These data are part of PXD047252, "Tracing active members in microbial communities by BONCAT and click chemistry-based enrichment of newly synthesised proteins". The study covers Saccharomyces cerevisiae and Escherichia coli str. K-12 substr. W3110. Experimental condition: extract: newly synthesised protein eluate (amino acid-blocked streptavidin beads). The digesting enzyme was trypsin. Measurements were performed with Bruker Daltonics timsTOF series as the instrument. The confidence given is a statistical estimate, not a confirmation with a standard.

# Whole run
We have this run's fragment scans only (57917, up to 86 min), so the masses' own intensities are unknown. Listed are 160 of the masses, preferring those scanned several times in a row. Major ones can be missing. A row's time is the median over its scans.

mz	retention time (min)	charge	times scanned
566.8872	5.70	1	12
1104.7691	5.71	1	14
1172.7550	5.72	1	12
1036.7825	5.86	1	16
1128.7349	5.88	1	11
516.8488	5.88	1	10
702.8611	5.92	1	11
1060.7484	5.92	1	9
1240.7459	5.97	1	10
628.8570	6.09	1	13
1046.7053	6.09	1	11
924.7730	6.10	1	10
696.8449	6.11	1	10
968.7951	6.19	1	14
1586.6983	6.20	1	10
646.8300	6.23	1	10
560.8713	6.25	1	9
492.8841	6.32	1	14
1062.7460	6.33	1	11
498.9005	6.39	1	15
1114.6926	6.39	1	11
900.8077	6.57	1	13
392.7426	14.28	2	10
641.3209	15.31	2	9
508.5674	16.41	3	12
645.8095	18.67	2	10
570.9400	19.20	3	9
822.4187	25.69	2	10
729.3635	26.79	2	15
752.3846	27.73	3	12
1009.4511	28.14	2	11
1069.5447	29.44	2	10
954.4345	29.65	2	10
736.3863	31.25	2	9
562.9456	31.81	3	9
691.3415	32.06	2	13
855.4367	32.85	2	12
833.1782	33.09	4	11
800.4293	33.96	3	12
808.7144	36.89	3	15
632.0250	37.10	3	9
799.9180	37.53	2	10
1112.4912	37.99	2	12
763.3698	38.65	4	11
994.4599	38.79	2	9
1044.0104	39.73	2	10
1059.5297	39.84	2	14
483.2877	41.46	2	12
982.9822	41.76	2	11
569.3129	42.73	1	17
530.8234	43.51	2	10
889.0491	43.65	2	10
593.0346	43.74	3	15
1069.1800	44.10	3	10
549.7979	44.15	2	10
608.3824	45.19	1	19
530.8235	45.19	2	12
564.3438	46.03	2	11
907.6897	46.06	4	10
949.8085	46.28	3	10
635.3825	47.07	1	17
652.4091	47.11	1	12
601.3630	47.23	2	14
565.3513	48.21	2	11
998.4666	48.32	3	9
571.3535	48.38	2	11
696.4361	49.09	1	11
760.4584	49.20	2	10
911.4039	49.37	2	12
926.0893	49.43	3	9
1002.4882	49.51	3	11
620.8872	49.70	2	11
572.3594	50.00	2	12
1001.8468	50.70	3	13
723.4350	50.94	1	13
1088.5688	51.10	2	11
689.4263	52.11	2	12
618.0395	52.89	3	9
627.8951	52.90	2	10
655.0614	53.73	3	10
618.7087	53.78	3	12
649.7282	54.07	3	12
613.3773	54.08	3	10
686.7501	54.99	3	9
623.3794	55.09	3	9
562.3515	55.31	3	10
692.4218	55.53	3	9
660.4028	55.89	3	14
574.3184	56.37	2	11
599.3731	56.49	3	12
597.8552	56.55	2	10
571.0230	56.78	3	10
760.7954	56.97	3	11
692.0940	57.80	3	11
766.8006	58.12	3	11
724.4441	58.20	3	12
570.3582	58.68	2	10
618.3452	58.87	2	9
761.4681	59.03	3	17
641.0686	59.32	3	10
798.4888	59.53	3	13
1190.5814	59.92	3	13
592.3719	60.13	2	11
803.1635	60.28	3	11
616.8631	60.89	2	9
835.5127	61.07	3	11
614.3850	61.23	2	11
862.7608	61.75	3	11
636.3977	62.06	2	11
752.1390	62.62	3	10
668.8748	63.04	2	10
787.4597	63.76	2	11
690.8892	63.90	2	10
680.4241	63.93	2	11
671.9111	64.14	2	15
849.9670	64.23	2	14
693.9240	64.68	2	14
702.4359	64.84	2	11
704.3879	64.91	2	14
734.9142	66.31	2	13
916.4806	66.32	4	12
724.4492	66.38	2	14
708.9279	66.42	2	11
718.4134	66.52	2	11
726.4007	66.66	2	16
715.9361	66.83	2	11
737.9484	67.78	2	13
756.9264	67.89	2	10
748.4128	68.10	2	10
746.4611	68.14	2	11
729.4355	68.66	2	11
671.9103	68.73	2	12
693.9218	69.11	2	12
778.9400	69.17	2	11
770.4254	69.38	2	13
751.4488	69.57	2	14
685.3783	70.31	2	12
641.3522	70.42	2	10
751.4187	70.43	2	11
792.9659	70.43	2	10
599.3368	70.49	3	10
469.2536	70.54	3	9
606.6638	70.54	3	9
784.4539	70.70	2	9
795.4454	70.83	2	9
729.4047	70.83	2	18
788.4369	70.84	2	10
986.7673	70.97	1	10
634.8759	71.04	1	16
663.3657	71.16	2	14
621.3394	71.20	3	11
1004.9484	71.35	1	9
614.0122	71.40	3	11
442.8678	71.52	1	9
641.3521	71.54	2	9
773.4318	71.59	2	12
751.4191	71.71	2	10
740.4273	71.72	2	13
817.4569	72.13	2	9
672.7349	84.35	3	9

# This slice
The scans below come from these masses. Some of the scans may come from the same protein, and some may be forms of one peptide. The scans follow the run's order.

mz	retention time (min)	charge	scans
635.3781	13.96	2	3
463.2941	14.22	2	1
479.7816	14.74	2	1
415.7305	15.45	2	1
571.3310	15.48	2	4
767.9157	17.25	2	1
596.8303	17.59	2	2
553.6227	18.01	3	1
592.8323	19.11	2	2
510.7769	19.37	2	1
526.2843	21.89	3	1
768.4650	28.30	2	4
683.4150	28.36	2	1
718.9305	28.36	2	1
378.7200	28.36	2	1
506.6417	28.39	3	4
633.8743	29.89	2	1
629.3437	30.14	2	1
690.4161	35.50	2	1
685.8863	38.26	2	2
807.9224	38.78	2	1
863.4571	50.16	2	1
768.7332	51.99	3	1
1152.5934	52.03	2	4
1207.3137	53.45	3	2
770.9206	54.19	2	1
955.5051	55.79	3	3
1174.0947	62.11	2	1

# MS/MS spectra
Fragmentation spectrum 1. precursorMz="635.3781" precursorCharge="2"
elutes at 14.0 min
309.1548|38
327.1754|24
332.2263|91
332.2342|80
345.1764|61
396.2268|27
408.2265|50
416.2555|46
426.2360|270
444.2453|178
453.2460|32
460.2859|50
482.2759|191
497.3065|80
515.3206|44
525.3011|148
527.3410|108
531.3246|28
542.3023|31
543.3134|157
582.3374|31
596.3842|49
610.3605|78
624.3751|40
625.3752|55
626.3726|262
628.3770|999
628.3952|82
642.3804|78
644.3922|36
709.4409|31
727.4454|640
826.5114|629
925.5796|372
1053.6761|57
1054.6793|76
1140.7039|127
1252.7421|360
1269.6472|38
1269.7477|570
Top candidate: ESKVVVPAQGKK - high
Assigned peaks: y(3) (332.2263), b(3) (345.1764), b(4)-H2O (426.2360), b(4) (444.2453), y(4) (460.2859), a(5) (515.3206), b(5)-H2O (525.3011), y(10)++ (527.3410), y(5) (531.3246), b(5) (543.3134), b(6)-H2O (624.3751), parent-H2O++ (626.3726), y(6) (628.3770), b(6) (642.3804), y(7) (727.4454), y(8) (826.5114), y(9) (925.5796), y(10) (1053.6761), y(10) isotope (1054.6793), y(11) (1140.7039), parent (1269.7477)

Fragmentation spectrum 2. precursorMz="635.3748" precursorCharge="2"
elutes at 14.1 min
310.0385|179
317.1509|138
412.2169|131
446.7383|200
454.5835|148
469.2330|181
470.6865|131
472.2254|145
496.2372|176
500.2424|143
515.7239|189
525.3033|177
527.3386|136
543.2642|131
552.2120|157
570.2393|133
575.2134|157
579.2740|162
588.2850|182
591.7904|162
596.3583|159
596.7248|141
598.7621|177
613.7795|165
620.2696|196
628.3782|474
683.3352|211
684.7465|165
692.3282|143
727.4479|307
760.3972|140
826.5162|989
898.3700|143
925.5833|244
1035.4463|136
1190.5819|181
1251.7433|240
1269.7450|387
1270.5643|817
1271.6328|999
Same precursor as scan 1 and at about the same time. Recurring here: scan 1's y(6), y(7), y(8), y(9) and y(10)++.
Top candidate: ESKVVVPAQGKK - fairly high
Assigned peaks: b(5)-H2O (525.3033), y(10)++ (527.3386), y(6) (628.3782), y(7) (727.4479), y(8) (826.5162), y(9) (925.5833)

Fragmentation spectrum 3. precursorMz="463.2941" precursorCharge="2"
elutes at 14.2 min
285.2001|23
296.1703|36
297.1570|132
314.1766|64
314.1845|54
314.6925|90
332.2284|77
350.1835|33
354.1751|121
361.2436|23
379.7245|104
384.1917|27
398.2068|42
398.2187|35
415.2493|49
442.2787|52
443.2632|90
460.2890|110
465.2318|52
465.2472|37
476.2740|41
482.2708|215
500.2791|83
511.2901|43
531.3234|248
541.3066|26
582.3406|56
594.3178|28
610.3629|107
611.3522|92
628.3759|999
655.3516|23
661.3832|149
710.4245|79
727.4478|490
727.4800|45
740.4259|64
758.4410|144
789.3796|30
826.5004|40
Relative to scan 2, this peptide measures about 344.16 Da lighter. Recurring here: scan 2's y(6), y(7) and y(8).
Top candidate: VVVPAQGKK - high
Assigned peaks: internal-PAQ (297.1570), y(6)++ (314.6925), y(3) (332.2284), internal-PAQG (354.1751), y(4)-H2O (442.2787), y(4)-NH3 (443.2632), y(4) (460.2890), internal-PAQGK (482.2708), y(5) (531.3234), y(6)-NH3 (611.3522), y(6) (628.3759), y(7)-NH3 (710.4245), y(7) (727.4478), y(8) (826.5004)

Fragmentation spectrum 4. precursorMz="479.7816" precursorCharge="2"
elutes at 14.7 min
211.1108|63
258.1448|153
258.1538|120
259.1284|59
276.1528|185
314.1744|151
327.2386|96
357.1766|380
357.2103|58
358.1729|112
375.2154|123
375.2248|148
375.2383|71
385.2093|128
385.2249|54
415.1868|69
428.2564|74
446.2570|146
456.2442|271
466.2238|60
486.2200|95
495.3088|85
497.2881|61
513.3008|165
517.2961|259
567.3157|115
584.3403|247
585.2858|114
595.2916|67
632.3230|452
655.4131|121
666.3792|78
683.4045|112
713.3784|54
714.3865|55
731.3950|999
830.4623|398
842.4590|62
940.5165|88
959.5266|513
Top candidate: KVVDAAVEK - high
Assigned peaks: y(2)-H2O (258.1448), y(2)-NH3 (259.1284), y(2) (276.1528), b(3) (327.2386), internal-VDAA (357.1766), y(3)-H2O (357.2103), y(3) (375.2248), internal-VVDA (385.2093), y(4)-H2O (428.2564), y(4) (446.2570), b(5) (513.3008), y(5) (517.2961), b(6)-NH3 (567.3157), b(6) (584.3403), y(6) (632.3230), a(7) (655.4131), b(7)-NH3 (666.3792), b(7) (683.4045), y(7)-H2O (713.3784), y(7) (731.3950), y(8) (830.4623)

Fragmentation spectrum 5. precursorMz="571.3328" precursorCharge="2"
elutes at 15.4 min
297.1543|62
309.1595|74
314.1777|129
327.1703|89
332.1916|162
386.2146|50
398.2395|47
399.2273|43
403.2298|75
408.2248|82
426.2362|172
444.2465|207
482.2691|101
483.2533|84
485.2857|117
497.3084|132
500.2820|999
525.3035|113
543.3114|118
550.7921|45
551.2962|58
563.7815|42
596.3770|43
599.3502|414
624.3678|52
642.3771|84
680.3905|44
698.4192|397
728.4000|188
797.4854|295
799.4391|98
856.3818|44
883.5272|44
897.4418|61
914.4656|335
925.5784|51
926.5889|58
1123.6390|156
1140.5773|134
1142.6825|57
Compared with scan 2, the neutral mass is about 128.08 Da lighter. Moved by the same mass: scan 2's y(6) to 500.2820 (y(5) here), y(7) to 599.3502 (y(6) here), y(8) to 698.4192 (y(7) here), y(9) to 797.4854 (y(8) here).
Top candidate: ESKVVVPAQGK - high
Assigned peaks: internal-PAQ (297.1543), b(3)-H2O (327.1703), y(3) (332.1916), y(4) (403.2298), b(4)-H2O (426.2362), b(4) (444.2465), y(5)-NH3 (483.2533), y(5) (500.2820), b(5)-H2O (525.3035), b(5) (543.3114), y(6) (599.3502), b(6)-H2O (624.3678), b(6) (642.3771), y(7) (698.4192), y(8) (797.4854), y(9) (925.5784), y(9) isotope (926.5889)

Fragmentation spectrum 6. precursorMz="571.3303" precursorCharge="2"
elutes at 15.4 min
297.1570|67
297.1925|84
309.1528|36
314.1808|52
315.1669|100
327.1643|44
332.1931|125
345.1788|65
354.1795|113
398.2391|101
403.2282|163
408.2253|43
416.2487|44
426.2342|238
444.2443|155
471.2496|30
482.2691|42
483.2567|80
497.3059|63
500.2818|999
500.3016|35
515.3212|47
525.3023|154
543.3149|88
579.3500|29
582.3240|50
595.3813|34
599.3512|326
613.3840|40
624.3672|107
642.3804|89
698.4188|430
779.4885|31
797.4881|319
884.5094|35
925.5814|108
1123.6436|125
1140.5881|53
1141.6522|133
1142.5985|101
Same precursor as scan 5 and at about the same time. Shared peaks include scan 5's b(6), y(3), y(4), y(5), y(6), y(7), y(8) and y(9).
Top candidate: ESKVVVPAQGK - high
Assigned peaks: internal-PAQ (297.1570), y(3)-H2O (314.1808), y(3)-NH3 (315.1669), b(3)-H2O (327.1643), y(3) (332.1931), b(3) (345.1788), internal-PAQG (354.1795), y(4) (403.2282), a(4) (416.2487), b(4)-H2O (426.2342), b(4) (444.2443), y(5)-NH3 (483.2567), y(5) (500.2818), a(5) (515.3212), b(5)-H2O (525.3023), b(5) (543.3149), y(6)-NH3 (582.3240), y(6) (599.3512), b(6)-H2O (624.3672), b(6) (642.3804), y(7) (698.4188), y(8) (797.4881), y(9) (925.5814), parent (1141.6522)

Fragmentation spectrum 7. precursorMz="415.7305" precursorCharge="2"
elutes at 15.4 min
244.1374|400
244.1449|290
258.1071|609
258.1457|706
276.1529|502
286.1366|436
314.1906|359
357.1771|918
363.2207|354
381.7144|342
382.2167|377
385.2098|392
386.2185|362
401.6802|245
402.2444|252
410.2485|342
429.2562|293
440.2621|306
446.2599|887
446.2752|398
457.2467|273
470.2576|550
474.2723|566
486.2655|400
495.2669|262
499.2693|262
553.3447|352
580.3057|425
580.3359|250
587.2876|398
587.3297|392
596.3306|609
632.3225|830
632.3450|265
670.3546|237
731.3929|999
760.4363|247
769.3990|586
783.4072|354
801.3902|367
Against scan 4, the neutral mass is about 128.10 Da lighter. The peaks in common include scan 4's y(2), y(4), y(6) and y(7).
Top candidate: VVDAAVEK - fairly high
Assigned peaks: internal-DAA (258.1071), y(2)-H2O (258.1457), y(2) (276.1529), internal-VDA (286.1366), internal-VDAA (357.1771), b(4) (385.2098), y(4) (446.2599), y(6) (632.3225), y(7) (731.3929)

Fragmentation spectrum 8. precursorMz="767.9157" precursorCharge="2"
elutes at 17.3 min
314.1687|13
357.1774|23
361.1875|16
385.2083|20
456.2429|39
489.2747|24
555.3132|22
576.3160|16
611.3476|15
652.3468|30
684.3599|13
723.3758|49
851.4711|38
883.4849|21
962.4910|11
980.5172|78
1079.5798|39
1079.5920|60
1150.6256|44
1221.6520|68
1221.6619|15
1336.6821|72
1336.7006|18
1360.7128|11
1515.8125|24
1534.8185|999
Relative to scan 7, this peptide measures about 704.37 Da heavier. The peaks in common include scan 7's b(4). Shifted by that mass: scan 7's y(2) to 980.5172 (y(8) here), y(4) to 1150.6256 (y(10) here), y(6) to 1336.6821 (y(12) here).
Top candidate: VVDAAVEKAYKGER - high
Assigned peaks: b(3) (314.1687), internal-VDAA (357.1774), y(3) (361.1875), b(4) (385.2083), b(5) (456.2429), y(4) (489.2747), b(6) (555.3132), y(5) (652.3468), b(7) (684.3599), y(6) (723.3758), y(7) (851.4711), b(9) (883.4849), y(8)-H2O (962.4910), y(8) (980.5172), y(9) (1079.5798), y(10) (1150.6256), y(11) (1221.6619), y(12) (1336.6821), b(13) (1360.7128), parent (1534.8185)

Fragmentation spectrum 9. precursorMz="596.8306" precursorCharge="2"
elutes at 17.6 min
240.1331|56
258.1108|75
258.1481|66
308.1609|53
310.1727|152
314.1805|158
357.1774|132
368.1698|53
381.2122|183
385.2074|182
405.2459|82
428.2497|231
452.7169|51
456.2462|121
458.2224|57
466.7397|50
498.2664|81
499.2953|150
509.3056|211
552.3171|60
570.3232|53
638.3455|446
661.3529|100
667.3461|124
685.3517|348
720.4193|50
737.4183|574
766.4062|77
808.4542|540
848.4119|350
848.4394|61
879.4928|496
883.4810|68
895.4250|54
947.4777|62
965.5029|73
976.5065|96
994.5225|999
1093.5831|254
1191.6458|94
Compared with scan 8, the neutral mass is about 342.17 Da lighter. Shared peaks include scan 8's b(4), b(5) and b(9). Moved by the same mass: that scan's y(5) to 310.1727 (y(2) here), y(6) to 381.2122 (y(3) here), y(7) to 509.3056 (y(4) here), y(8) to 638.3455 (y(5) here), y(9) to 737.4183 (y(6) here).
Top candidate: VVDAAVEKAYK - high
Assigned peaks: y(2) (310.1727), internal-VDAA (357.1774), y(3) (381.2122), b(4) (385.2074), a(5) (428.2497), b(5) (456.2462), y(4) (509.3056), y(5) (638.3455), y(6) (737.4183), y(7) (808.4542), y(8) (879.4928), b(9) (883.4810), y(9)-H2O (976.5065), y(9) (994.5225), y(10) (1093.5831)

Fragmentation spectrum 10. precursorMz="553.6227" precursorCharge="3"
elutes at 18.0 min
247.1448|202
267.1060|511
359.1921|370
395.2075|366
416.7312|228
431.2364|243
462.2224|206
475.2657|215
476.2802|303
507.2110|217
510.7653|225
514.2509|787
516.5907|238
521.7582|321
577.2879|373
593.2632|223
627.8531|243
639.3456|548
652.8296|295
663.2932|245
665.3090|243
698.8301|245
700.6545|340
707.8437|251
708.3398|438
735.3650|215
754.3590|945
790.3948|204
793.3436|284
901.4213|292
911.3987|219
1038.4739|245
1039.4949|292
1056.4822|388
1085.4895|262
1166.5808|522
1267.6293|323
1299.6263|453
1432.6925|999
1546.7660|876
Top candidate: IIEHKHFDYVETK - high
Assigned peaks: b(4)++ (247.1448), y(3)-H2O (359.1921), b(4)-H2O (475.2657), y(4) (476.2802), internal-DYVE (507.2110), b(8)++ (510.7653), y(5) (639.3456), y(11)-H2O++ (707.8437), y(11)-NH3++ (708.3398), y(6) (754.3590), y(7) (901.4213), y(8) (1038.4739), y(9) (1166.5808), y(11) (1432.6925)

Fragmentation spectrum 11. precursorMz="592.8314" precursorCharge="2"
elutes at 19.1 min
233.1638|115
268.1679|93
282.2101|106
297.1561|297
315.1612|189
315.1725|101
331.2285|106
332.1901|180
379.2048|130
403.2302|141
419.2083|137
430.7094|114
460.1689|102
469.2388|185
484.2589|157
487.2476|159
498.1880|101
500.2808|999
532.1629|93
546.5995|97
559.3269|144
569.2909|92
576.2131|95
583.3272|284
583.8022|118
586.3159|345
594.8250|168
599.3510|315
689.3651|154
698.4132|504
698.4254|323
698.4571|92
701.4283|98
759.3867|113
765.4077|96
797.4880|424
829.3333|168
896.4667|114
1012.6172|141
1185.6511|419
Compared with scan 5, this peptide measures about 43.00 Da heavier. Recurring here: scan 5's y(3), y(4), y(5), y(6), y(7) and y(8). Moved by the same mass: that scan's b(4) to 487.2476, b(5) to 586.3159.
Top candidate: [+43.0058]-ESKVVVPAQGK - fairly high
Assigned peaks: internal-VPA (268.1679), internal-PAQ (297.1561), y(3)-NH3 (315.1612), y(3) (332.1901), y(4) (403.2302), b(4)-H2O (469.2388), b(4) (487.2476), y(5) (500.2808), b(5)-NH3 (569.2909), b(5) (586.3159), y(6) (599.3510), y(7) (698.4254), b(7)-NH3 (765.4077), y(8) (797.4880), y(10) (1012.6172)

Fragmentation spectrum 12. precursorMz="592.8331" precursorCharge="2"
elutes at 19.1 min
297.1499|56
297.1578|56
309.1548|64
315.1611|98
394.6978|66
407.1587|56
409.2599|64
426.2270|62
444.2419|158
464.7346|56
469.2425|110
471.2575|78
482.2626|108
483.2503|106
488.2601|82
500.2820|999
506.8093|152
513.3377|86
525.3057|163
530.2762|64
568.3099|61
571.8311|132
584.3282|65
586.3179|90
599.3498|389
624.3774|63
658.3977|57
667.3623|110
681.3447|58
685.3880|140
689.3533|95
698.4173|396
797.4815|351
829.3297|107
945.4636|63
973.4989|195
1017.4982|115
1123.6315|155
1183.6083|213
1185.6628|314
The same precursor as scan 11 and at about the same time. Recurring here: scan 11's b(5), y(5), y(6), y(7) and y(8).
Top candidate: [+43.0058]-ESKVVVPAQGK - medium
Assigned peaks: b(4)-H2O (469.2425), b(9)-H2O++ (482.2626), y(5)-NH3 (483.2503), y(5) (500.2820), y(10)++ (506.8093), b(5)-H2O (568.3099), b(5) (586.3179), y(6) (599.3498), b(6) (685.3880), y(7) (698.4173), y(8) (797.4815)

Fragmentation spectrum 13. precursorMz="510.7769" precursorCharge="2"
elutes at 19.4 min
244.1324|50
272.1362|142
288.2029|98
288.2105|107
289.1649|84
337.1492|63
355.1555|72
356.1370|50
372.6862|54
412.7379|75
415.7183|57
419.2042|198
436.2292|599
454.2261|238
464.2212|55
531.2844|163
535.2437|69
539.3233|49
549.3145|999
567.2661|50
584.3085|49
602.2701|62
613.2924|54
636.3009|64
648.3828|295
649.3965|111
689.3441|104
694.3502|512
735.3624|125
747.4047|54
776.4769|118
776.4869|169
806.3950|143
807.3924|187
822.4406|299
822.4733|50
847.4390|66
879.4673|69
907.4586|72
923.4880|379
Top candidate: EDKVIFGGR - high
Assigned peaks: y(3)-NH3 (272.1362), y(3) (289.1649), y(4)-NH3 (419.2042), y(4) (436.2292), b(4)-H2O (454.2261), y(5) (549.3145), y(6) (648.3828), y(7) (776.4769)

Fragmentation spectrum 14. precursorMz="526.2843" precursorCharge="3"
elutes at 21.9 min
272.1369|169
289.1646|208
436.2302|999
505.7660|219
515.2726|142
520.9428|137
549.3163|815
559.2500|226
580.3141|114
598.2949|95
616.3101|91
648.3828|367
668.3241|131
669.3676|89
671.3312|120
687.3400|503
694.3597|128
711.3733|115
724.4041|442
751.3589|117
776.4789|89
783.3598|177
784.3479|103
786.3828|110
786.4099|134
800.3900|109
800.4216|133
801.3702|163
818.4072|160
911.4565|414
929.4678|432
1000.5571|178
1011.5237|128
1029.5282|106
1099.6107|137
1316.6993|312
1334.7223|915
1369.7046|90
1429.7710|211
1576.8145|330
Compared with scan 13, this peptide measures about 556.29 Da heavier. The peaks in common include that scan's y(3), y(4), y(5), y(6) and y(7).
Top candidate: ELASREDKVIFGGR - high
Assigned peaks: y(3)-NH3 (272.1369), y(3) (289.1646), y(4) (436.2302), b(9)-H2O++ (505.7660), y(5) (549.3163), y(10)-NH3++ (580.3141), y(6) (648.3828), y(13)++ (724.4041), y(7) (776.4789), b(7)-H2O (783.3598), b(7)-NH3 (784.3479), b(7) (801.3702), b(8)-H2O (911.4565), b(8) (929.4678), y(12)-H2O (1316.6993), y(12) (1334.7223)

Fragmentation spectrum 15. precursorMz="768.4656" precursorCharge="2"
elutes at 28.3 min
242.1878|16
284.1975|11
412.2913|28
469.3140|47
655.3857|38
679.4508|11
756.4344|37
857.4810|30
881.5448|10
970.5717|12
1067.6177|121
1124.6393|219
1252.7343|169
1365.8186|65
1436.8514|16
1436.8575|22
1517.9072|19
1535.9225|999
Top candidate: VAIKGPLTTPVGGGIR - high
Assigned peaks: internal-IK (242.1878), b(3) (284.1975), b(4) (412.2913), b(5) (469.3140), y(7) (655.3857), b(7) (679.4508), y(8) (756.4344), y(9) (857.4810), b(9) (881.5448), y(10) (970.5717), y(11) (1067.6177), y(12) (1124.6393), y(13) (1252.7343), y(14) (1365.8186), y(15) (1436.8575), parent (1535.9225)

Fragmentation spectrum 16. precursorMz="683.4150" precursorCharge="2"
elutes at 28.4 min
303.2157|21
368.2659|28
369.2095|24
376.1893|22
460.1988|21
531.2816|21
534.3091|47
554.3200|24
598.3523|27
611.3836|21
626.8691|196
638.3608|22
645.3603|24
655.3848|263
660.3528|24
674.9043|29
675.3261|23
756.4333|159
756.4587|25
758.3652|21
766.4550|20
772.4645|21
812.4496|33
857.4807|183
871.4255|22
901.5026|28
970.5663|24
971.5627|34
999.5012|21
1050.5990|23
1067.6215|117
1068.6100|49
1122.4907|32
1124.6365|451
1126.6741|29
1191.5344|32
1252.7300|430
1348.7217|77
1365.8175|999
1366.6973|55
Against scan 15, this peptide measures about 170.10 Da lighter. Recurring here: scan 15's y(7), y(8), y(9), y(10), y(11), y(12) and y(13).
Top candidate: IKGPLTTPVGGGIR - high
Assigned peaks: internal-GPLT (369.2095), y(11)++ (534.3091), y(13)++ (626.8691), y(7)-NH3 (638.3608), y(7) (655.3848), parent-NH3++ (674.9043), y(8) (756.4333), y(9) (857.4807), y(10) (970.5663), y(11) (1067.6215), y(12) (1124.6365), y(13) (1252.7300), parent (1365.8175)

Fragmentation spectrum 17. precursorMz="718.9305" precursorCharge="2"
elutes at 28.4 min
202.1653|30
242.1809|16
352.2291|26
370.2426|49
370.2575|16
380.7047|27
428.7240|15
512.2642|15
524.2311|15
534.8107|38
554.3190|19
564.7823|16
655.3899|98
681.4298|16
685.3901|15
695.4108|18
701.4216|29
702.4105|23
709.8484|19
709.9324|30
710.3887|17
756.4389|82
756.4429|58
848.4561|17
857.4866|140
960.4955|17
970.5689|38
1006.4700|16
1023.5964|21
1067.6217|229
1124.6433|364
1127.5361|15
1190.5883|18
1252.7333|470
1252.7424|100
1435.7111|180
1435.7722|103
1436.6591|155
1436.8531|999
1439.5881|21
Against scan 16, the neutral mass is about 71.03 Da heavier. The peaks in common include scan 16's y(7), y(8), y(9), y(10), y(11), y(12) and y(13).
Top candidate: AIKGPLTTPVGGGIR - high
Assigned peaks: b(4) (370.2426), y(7) (655.3899), b(7) (681.4298), parent-H2O++ (709.9324), y(8) (756.4389), y(9) (857.4866), y(10) (970.5689), y(11) (1067.6217), y(12) (1124.6433), y(13) (1252.7333), parent (1436.8531)

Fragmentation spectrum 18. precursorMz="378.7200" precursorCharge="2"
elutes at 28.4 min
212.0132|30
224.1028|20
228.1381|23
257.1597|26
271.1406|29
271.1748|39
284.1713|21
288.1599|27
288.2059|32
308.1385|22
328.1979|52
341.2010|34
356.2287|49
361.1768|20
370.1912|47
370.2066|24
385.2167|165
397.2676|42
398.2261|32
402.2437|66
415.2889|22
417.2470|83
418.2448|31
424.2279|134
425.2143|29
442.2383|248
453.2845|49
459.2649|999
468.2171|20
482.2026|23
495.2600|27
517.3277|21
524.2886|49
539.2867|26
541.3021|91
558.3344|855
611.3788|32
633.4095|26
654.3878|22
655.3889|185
Top candidate: TPVGGGIR - high
Assigned peaks: internal-VGGG (271.1406), y(2)-NH3 (271.1748), y(2) (288.2059), y(7)++ (328.1979), parent-NH3++ (370.2066), y(4)-NH3 (385.2167), y(4) (402.2437), y(5)-NH3 (442.2383), y(5) (459.2649), y(6)-NH3 (541.3021), y(6) (558.3344), y(7) (655.3889)

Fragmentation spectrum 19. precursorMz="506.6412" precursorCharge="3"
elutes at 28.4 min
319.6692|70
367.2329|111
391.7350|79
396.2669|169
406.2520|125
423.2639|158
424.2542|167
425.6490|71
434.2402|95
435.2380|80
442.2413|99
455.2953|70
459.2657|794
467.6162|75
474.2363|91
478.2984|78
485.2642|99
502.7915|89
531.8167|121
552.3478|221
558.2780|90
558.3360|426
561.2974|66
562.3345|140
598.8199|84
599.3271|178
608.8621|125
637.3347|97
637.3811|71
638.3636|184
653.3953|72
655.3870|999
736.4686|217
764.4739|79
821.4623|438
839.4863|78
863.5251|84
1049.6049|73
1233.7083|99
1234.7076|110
Top candidate: VAIKGPLT[-18.0106]TPVGGGIR - very low; alternatively VAIKGPLTT[-18.0106]PVGGGIR - very low
Assigned peaks (best match): b(9)-H2O++ (423.2639), y(5)-NH3 (442.2413), y(5) (459.2657), y(6) (558.3360), y(13)-H2O++ (608.8621), y(7)-NH3 (638.3636), y(7) (655.3870), y(9)-H2O (821.4623), y(9) (839.4863), b(9) (863.5251), y(11) (1049.6049), y(13) (1234.7076)

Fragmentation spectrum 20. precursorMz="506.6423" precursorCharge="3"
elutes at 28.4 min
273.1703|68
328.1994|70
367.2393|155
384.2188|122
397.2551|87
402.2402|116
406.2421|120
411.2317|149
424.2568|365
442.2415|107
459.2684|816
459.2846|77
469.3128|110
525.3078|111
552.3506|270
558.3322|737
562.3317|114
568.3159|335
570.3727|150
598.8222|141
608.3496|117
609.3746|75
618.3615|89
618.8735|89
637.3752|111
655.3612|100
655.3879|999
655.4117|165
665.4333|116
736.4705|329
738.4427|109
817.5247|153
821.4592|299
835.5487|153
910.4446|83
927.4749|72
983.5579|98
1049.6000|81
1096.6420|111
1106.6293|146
Top candidate: VAIKGPLT[-18.0106]TPVGGGIR - very low; alternatively VAIKGPLTT[-18.0106]PVGGGIR - very low
Assigned peaks (best match): y(7)++ (328.1994), y(4) (402.2402), y(9)-H2O++ (411.2317), y(5)-NH3 (442.2415), y(5) (459.2684), b(5) (469.3128), y(11)++ (525.3078), y(6) (558.3322), y(7) (655.3879), y(9)-H2O (821.4592), y(11) (1049.6000), y(12) (1106.6293)

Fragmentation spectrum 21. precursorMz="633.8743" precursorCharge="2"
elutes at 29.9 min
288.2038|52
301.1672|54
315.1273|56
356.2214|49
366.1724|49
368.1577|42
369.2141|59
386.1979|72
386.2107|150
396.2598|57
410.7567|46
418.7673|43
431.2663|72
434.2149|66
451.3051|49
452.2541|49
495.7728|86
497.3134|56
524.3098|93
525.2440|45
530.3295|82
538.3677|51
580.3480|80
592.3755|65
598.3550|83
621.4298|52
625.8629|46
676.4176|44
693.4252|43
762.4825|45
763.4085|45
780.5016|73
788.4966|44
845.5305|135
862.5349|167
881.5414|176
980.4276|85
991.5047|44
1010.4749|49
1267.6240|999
Top candidate: VAIKGPLTTPVGGG - low
Assigned peaks: y(5) (386.1979), b(5)-H2O (451.3051), b(11)-H2O++ (530.3295), b(8)-H2O (762.4825), b(8) (780.5016), b(9) (881.5414)

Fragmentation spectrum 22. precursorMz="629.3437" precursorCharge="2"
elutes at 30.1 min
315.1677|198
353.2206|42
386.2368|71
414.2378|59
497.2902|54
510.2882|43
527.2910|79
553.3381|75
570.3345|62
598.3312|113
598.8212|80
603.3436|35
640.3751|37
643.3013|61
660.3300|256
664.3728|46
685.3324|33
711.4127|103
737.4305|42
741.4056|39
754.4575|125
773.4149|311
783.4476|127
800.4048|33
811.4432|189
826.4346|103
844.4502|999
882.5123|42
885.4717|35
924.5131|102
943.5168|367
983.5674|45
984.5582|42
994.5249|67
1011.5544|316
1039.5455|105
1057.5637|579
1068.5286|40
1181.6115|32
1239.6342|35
Top candidate: SLNVALRQELD - high
Assigned peaks: b(3) (315.1677), a(4) (386.2368), b(4) (414.2378), internal-LRQE (527.2910), y(5)-NH3 (643.3013), y(5) (660.3300), b(7)-NH3 (737.4305), b(7) (754.4575), y(6) (773.4149), y(7)-H2O (826.4346), y(7) (844.4502), b(8) (882.5123), y(8) (943.5168), a(9) (983.5674), b(9)-NH3 (994.5249), b(9) (1011.5544), y(9)-H2O (1039.5455), y(9) (1057.5637)

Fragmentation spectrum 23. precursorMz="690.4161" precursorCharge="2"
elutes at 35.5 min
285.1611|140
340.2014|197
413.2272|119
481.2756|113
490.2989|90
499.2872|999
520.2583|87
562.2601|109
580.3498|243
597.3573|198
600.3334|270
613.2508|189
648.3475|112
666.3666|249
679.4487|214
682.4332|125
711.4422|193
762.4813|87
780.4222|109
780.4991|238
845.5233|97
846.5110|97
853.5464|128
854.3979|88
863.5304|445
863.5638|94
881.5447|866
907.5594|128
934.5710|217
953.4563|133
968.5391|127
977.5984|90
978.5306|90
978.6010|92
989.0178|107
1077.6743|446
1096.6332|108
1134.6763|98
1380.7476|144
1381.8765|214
Relative to scan 15, this peptide measures about 156.10 Da lighter. Recurring here: that scan's b(7) and b(9). Shifted by that mass: that scan's y(7) to 499.2872 (y(6) here), y(8) to 600.3334 (y(7) here), y(12) to 968.5391 (y(11) here), y(13) to 1096.6332 (y(12) here).
Top candidate: VAIKGPLTTPVGGGI - high
Assigned peaks: y(6) (499.2872), y(7) (600.3334), b(7) (679.4487), b(8)-H2O (762.4813), b(8) (780.4991), a(9) (853.5464), b(9)-H2O (863.5304), b(9) (881.5447), y(11) (968.5391), b(10) (978.6010), b(11) (1077.6743), y(12) (1096.6332), b(12) (1134.6763)

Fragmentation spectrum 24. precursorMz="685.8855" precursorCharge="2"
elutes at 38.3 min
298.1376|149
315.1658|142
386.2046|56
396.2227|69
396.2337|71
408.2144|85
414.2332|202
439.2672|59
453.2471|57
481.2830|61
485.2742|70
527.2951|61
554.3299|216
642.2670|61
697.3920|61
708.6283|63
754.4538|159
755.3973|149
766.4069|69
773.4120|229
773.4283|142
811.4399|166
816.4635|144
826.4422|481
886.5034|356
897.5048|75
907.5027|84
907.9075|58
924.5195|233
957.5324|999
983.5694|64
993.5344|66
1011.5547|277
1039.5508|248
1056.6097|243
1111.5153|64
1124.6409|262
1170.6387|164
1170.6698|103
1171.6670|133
Compared with scan 22, this peptide measures about 113.08 Da heavier. Shared peaks include that scan's b(3), b(4), b(7) and b(9). Moved by the same mass: scan 22's y(5) to 773.4120 (y(6) here), y(6) to 886.5034 (y(7) here), y(7) to 957.5324 (y(8) here), y(8) to 1056.6097 (y(9) here), y(9) to 1170.6387 (y(10) here).
Top candidate: SLNVALRQELDL - high
Assigned peaks: b(3)-NH3 (298.1376), b(3) (315.1658), b(4)-H2O (396.2227), b(4) (414.2332), b(5) (485.2742), internal-LRQE (527.2951), b(7) (754.4538), y(6)-H2O (755.3973), y(6) (773.4120), y(7) (886.5034), y(8) (957.5324), b(9)-H2O (993.5344), b(9) (1011.5547), y(9) (1056.6097), b(10) (1124.6409), y(10) (1170.6387)

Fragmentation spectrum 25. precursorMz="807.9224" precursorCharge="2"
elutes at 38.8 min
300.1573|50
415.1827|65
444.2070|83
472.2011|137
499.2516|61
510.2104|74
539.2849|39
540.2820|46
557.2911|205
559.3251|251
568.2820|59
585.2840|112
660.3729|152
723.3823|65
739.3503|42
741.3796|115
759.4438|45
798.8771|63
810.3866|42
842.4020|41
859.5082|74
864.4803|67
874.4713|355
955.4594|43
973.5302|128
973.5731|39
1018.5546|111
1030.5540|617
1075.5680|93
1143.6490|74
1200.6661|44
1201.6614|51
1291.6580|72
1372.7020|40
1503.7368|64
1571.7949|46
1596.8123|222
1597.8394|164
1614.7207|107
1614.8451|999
Top candidate: IEGDGIGVDVTPAMLK - high
Assigned peaks: b(3) (300.1573), b(4) (415.1827), a(5) (444.2070), b(5) (472.2011), a(6) (557.2911), y(5) (559.3251), b(6) (585.2840), y(6) (660.3729), b(8) (741.3796), y(7) (759.4438), y(8) (874.4713), b(10) (955.4594), y(9) (973.5302), y(10) (1030.5540), y(11) (1143.6490), y(12) (1200.6661), y(12) isotope (1201.6614), y(14) (1372.7020), parent (1614.8451)

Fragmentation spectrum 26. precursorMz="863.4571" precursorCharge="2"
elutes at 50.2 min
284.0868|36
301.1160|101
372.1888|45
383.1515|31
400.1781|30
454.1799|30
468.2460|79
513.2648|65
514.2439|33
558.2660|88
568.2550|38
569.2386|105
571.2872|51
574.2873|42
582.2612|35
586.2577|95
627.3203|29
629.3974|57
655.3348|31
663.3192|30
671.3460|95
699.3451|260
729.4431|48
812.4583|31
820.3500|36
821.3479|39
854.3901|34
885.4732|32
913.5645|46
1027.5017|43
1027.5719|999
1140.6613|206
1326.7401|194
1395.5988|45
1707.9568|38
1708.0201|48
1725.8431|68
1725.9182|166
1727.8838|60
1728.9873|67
Top candidate: GQDVWLPAETLDLIR - fairly high
Assigned peaks: b(3)-NH3 (284.0868), b(3) (301.1160), a(4) (372.1888), b(4)-NH3 (383.1515), b(4) (400.1781), a(5) (558.2660), b(5)-H2O (568.2550), b(5)-NH3 (569.2386), b(5) (586.2577), y(5) (629.3974), a(6) (671.3460), b(6) (699.3451), y(9) (1027.5719), y(10) (1140.6613), y(11) (1326.7401), parent (1725.9182)

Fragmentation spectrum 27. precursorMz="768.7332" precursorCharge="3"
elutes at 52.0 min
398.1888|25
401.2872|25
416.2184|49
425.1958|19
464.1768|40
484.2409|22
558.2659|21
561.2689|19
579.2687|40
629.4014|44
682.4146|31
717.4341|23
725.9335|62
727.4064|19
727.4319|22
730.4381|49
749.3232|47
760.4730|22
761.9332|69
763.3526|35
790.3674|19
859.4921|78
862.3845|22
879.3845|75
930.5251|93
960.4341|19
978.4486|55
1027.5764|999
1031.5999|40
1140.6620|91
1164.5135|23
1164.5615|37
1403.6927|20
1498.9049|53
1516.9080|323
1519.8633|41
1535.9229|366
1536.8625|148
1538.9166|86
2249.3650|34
Relative to scan 26, this peptide measures about 578.28 Da heavier. Recurring here: that scan's y(5), y(9) and y(10). Moved by the same mass: that scan's b(3) to 879.3845 (b(8) here), b(4) to 978.4486 (b(9) here), b(5) to 1164.5135 (b(10) here).
Top candidate: STQVYGQDVWLPAETLDLIR - high
Assigned peaks: y(3) (401.2872), b(4) (416.2184), internal-YGQD (464.1768), b(5)-H2O (561.2689), b(5) (579.2687), y(5) (629.4014), y(6) (730.4381), y(7) (859.4921), b(8) (879.3845), y(8) (930.5251), b(9)-H2O (960.4341), b(9) (978.4486), y(9) (1027.5764), y(10) (1140.6620), b(10) (1164.5135)

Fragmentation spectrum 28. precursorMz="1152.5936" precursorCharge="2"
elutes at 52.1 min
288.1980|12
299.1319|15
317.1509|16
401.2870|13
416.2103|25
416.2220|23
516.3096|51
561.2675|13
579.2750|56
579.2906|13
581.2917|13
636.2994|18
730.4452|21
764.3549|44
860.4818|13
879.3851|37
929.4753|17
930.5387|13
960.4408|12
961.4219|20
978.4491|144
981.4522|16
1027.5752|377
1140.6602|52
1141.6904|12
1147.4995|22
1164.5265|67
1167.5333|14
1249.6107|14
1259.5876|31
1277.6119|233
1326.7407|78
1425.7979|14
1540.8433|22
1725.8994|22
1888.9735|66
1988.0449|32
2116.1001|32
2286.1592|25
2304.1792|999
Same neutral mass as scan 27, at another charge and at about the same time. Shared peaks include scan 27's b(5), b(8), b(9), b(10), y(3), y(6), y(9) and y(10).
Top candidate: STQVYGQDVWLPAETLDLIR - high
Assigned peaks: y(2) (288.1980), b(3)-H2O (299.1319), y(3) (401.2870), b(4) (416.2103), y(4) (516.3096), b(5)-H2O (561.2675), b(5) (579.2750), b(6) (636.2994), y(6) (730.4452), b(7) (764.3549), b(8) (879.3851), b(9)-H2O (960.4408), b(9)-NH3 (961.4219), b(9) (978.4491), y(9) (1027.5752), y(10) (1140.6602), b(10)-NH3 (1147.4995), b(10) (1164.5265), a(11) (1249.6107), b(11)-H2O (1259.5876), b(11) (1277.6119), y(11) (1326.7407), y(12) (1425.7979), y(13) (1540.8433), y(15) (1725.8994), y(16) (1888.9735), y(17) (1988.0449), y(18) (2116.1001), parent (2304.1792)

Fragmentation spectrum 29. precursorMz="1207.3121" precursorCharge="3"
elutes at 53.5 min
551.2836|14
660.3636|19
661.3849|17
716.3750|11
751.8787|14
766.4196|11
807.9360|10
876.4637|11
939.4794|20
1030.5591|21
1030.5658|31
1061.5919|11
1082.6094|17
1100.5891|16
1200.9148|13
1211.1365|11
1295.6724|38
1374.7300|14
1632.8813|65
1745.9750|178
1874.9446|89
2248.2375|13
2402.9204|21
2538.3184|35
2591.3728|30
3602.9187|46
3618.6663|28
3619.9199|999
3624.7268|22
Top candidate: ITLQN[+0.9840]GKLNVPENPIIPYIEGDGIGVDVTPAMLK - low; alternatively ITLQNGKLN[+0.9840]VPENPIIPYIEGDGIGVDVTPAMLK - very low
Assigned peaks (best match): internal-PENPI (551.2836), y(6) (660.3636), y(16)++ (807.9360), y(10) (1030.5591), b(10) (1082.6094), b(24)++ (1295.6724), b(15) (1632.8813), b(16) (1745.9750), y(18) (1874.9446), b(20) (2248.2375), y(24) (2538.3184), parent (3619.9199)

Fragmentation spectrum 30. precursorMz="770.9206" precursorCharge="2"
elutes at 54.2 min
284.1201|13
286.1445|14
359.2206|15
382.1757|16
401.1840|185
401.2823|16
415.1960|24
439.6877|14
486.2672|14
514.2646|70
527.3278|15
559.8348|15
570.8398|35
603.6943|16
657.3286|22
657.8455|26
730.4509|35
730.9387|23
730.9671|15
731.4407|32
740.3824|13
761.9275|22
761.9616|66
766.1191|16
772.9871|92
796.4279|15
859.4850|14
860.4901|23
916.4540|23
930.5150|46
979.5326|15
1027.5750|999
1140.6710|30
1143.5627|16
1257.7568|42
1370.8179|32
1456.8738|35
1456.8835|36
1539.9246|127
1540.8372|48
Against scan 26, the neutral mass is about 185.07 Da lighter. The peaks in common include scan 26's y(9) and y(10). Moved by the same mass: scan 26's b(5) to 401.1840 (b(3) here), b(6) to 514.2646 (b(4) here).
Top candidate: DVWLPAETLDLIR - high
Assigned peaks: b(3) (401.1840), y(3) (401.2823), a(4) (486.2672), b(4) (514.2646), y(10)++ (570.8398), y(6) (730.4509), parent-H2O++ (761.9275), y(7) (859.4850), y(8) (930.5150), y(9) (1027.5750), y(10) (1140.6710), parent (1540.8372)

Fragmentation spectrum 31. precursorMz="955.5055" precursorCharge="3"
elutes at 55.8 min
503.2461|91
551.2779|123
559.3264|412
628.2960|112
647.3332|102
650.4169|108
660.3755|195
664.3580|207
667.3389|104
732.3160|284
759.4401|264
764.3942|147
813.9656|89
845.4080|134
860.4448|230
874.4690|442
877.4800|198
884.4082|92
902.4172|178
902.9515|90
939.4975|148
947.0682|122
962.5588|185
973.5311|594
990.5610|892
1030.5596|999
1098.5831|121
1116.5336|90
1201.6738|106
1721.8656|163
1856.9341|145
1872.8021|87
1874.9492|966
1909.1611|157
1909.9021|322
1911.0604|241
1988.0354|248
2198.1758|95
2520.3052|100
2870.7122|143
Compared with scan 25, the neutral mass is about 1249.66 Da heavier. Shared peaks include scan 25's y(5), y(6), y(7), y(8), y(9) and y(10). Shifted by that mass: scan 25's b(5) to 1721.8656 (b(16) here).
Top candidate: LNVPENPIIPYIEGDGIGVDVTPAMLK - fairly high
Assigned peaks: internal-PYIE (503.2461), internal-PENPI (551.2779), y(5) (559.3264), y(6) (660.3755), b(6) (667.3389), y(7) (759.4401), b(7) (764.3942), b(8)-NH3 (860.4448), y(8) (874.4690), b(8) (877.4800), a(9) (962.5588), y(9) (973.5311), b(9) (990.5610), y(10) (1030.5596), b(16) (1721.8656), y(18)-H2O (1856.9341), y(18) (1874.9492), y(19) (1988.0354), y(21) (2198.1758), y(24)-H2O (2520.3052)

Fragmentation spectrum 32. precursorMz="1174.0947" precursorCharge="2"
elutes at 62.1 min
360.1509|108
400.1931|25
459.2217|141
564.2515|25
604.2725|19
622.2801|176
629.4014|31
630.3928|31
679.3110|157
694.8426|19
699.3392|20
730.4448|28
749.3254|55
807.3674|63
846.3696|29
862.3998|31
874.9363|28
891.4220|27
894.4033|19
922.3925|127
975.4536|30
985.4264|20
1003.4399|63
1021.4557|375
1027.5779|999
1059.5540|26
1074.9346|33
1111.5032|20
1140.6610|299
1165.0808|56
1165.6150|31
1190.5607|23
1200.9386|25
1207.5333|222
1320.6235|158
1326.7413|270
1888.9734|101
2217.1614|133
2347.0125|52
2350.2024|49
Compared with scan 27, the neutral mass is about 43.00 Da heavier. The peaks in common include that scan's y(5), y(6), y(9) and y(10). Moved by the same mass: scan 27's b(4) to 459.2217, b(5) to 622.2801, b(8) to 922.3925, b(9) to 1021.4557, b(10) to 1207.5333.
Top candidate: [+43.0058]-STQVYGQDVWLPAETLDLIR - fairly high
Assigned peaks: b(3) (360.1509), b(4) (459.2217), b(5)-H2O (604.2725), b(5) (622.2801), y(5) (629.4014), b(6) (679.3110), y(6) (730.4448), b(7) (807.3674), b(8) (922.3925), b(9)-H2O (1003.4399), b(9) (1021.4557), y(9) (1027.5779), y(10) (1140.6610), parent-H2O++ (1165.0808), b(10) (1207.5333), b(11) (1320.6235), y(11) (1326.7413), y(16) (1888.9734), y(19) (2217.1614)

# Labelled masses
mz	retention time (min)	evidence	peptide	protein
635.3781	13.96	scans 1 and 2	ESKVVVPAQGKK	icd
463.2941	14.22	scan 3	VVVPAQGKK	icd
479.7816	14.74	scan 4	KVVDAAVEK	icd
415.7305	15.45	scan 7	VVDAAVEK	icd
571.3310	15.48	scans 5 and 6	ESKVVVPAQGK	icd
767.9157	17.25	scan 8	VVDAAVEKAYKGER	icd
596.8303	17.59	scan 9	VVDAAVEKAYK	icd
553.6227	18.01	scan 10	IIEHKHFDYVETK	glf
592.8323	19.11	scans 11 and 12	[+43.0058]-ESKVVVPAQGK	icd
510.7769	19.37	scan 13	EDKVIFGGR	glf
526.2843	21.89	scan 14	ELASREDKVIFGGR	glf
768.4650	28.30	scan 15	VAIKGPLTTPVGGGIR	icd
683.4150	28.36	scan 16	IKGPLTTPVGGGIR	icd
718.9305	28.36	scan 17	AIKGPLTTPVGGGIR	icd
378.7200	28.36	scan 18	TPVGGGIR	icd
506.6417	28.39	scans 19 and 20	VAIKGPLT[-18.0106]TPVGGGIR (only a guess)	icd, if the peptide is right
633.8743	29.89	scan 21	VAIKGPLTTPVGGG (uncertain)	icd, if the peptide is right
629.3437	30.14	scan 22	SLNVALRQELD	icd
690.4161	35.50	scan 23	VAIKGPLTTPVGGGI	icd
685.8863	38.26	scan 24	SLNVALRQELDL	icd
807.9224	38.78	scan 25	IEGDGIGVDVTPAMLK	icd
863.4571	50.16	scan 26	GQDVWLPAETLDLIR	icd
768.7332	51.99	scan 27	STQVYGQDVWLPAETLDLIR	icd
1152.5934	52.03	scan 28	STQVYGQDVWLPAETLDLIR	icd
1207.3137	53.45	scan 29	ITLQN[+0.9840]GKLNVPENPIIPYIEGDGIGVDVTPAMLK (only a guess)	icd, if the peptide is right
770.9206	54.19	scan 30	DVWLPAETLDLIR	icd
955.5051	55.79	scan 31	LNVPENPIIPYIEGDGIGVDVTPAMLK	icd
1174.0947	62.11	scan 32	[+43.0058]-STQVYGQDVWLPAETLDLIR	icd

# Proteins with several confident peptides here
- Scans 1, 2, 3, 4, 5, 6, 7, 8, 9, 11, 15, 16, 17, 18, 22, 23, 24, 25, 26, 27, 28, 30, 31 and 32: 19 peptides of Isocitrate dehydrogenase [NADP] (icd, P08200). These scans cover residues 2-13, 21-61, 74-93 and 97-124 of its 416 residues. Scans 12, 19, 20, 21 and 29 may belong here too.
- Scans 10, 13 and 14: 3 peptides of UDP-galactopyranose mutase (glf, P37747). These scans cover residues 279-291 and 327-340 of its 367 residues.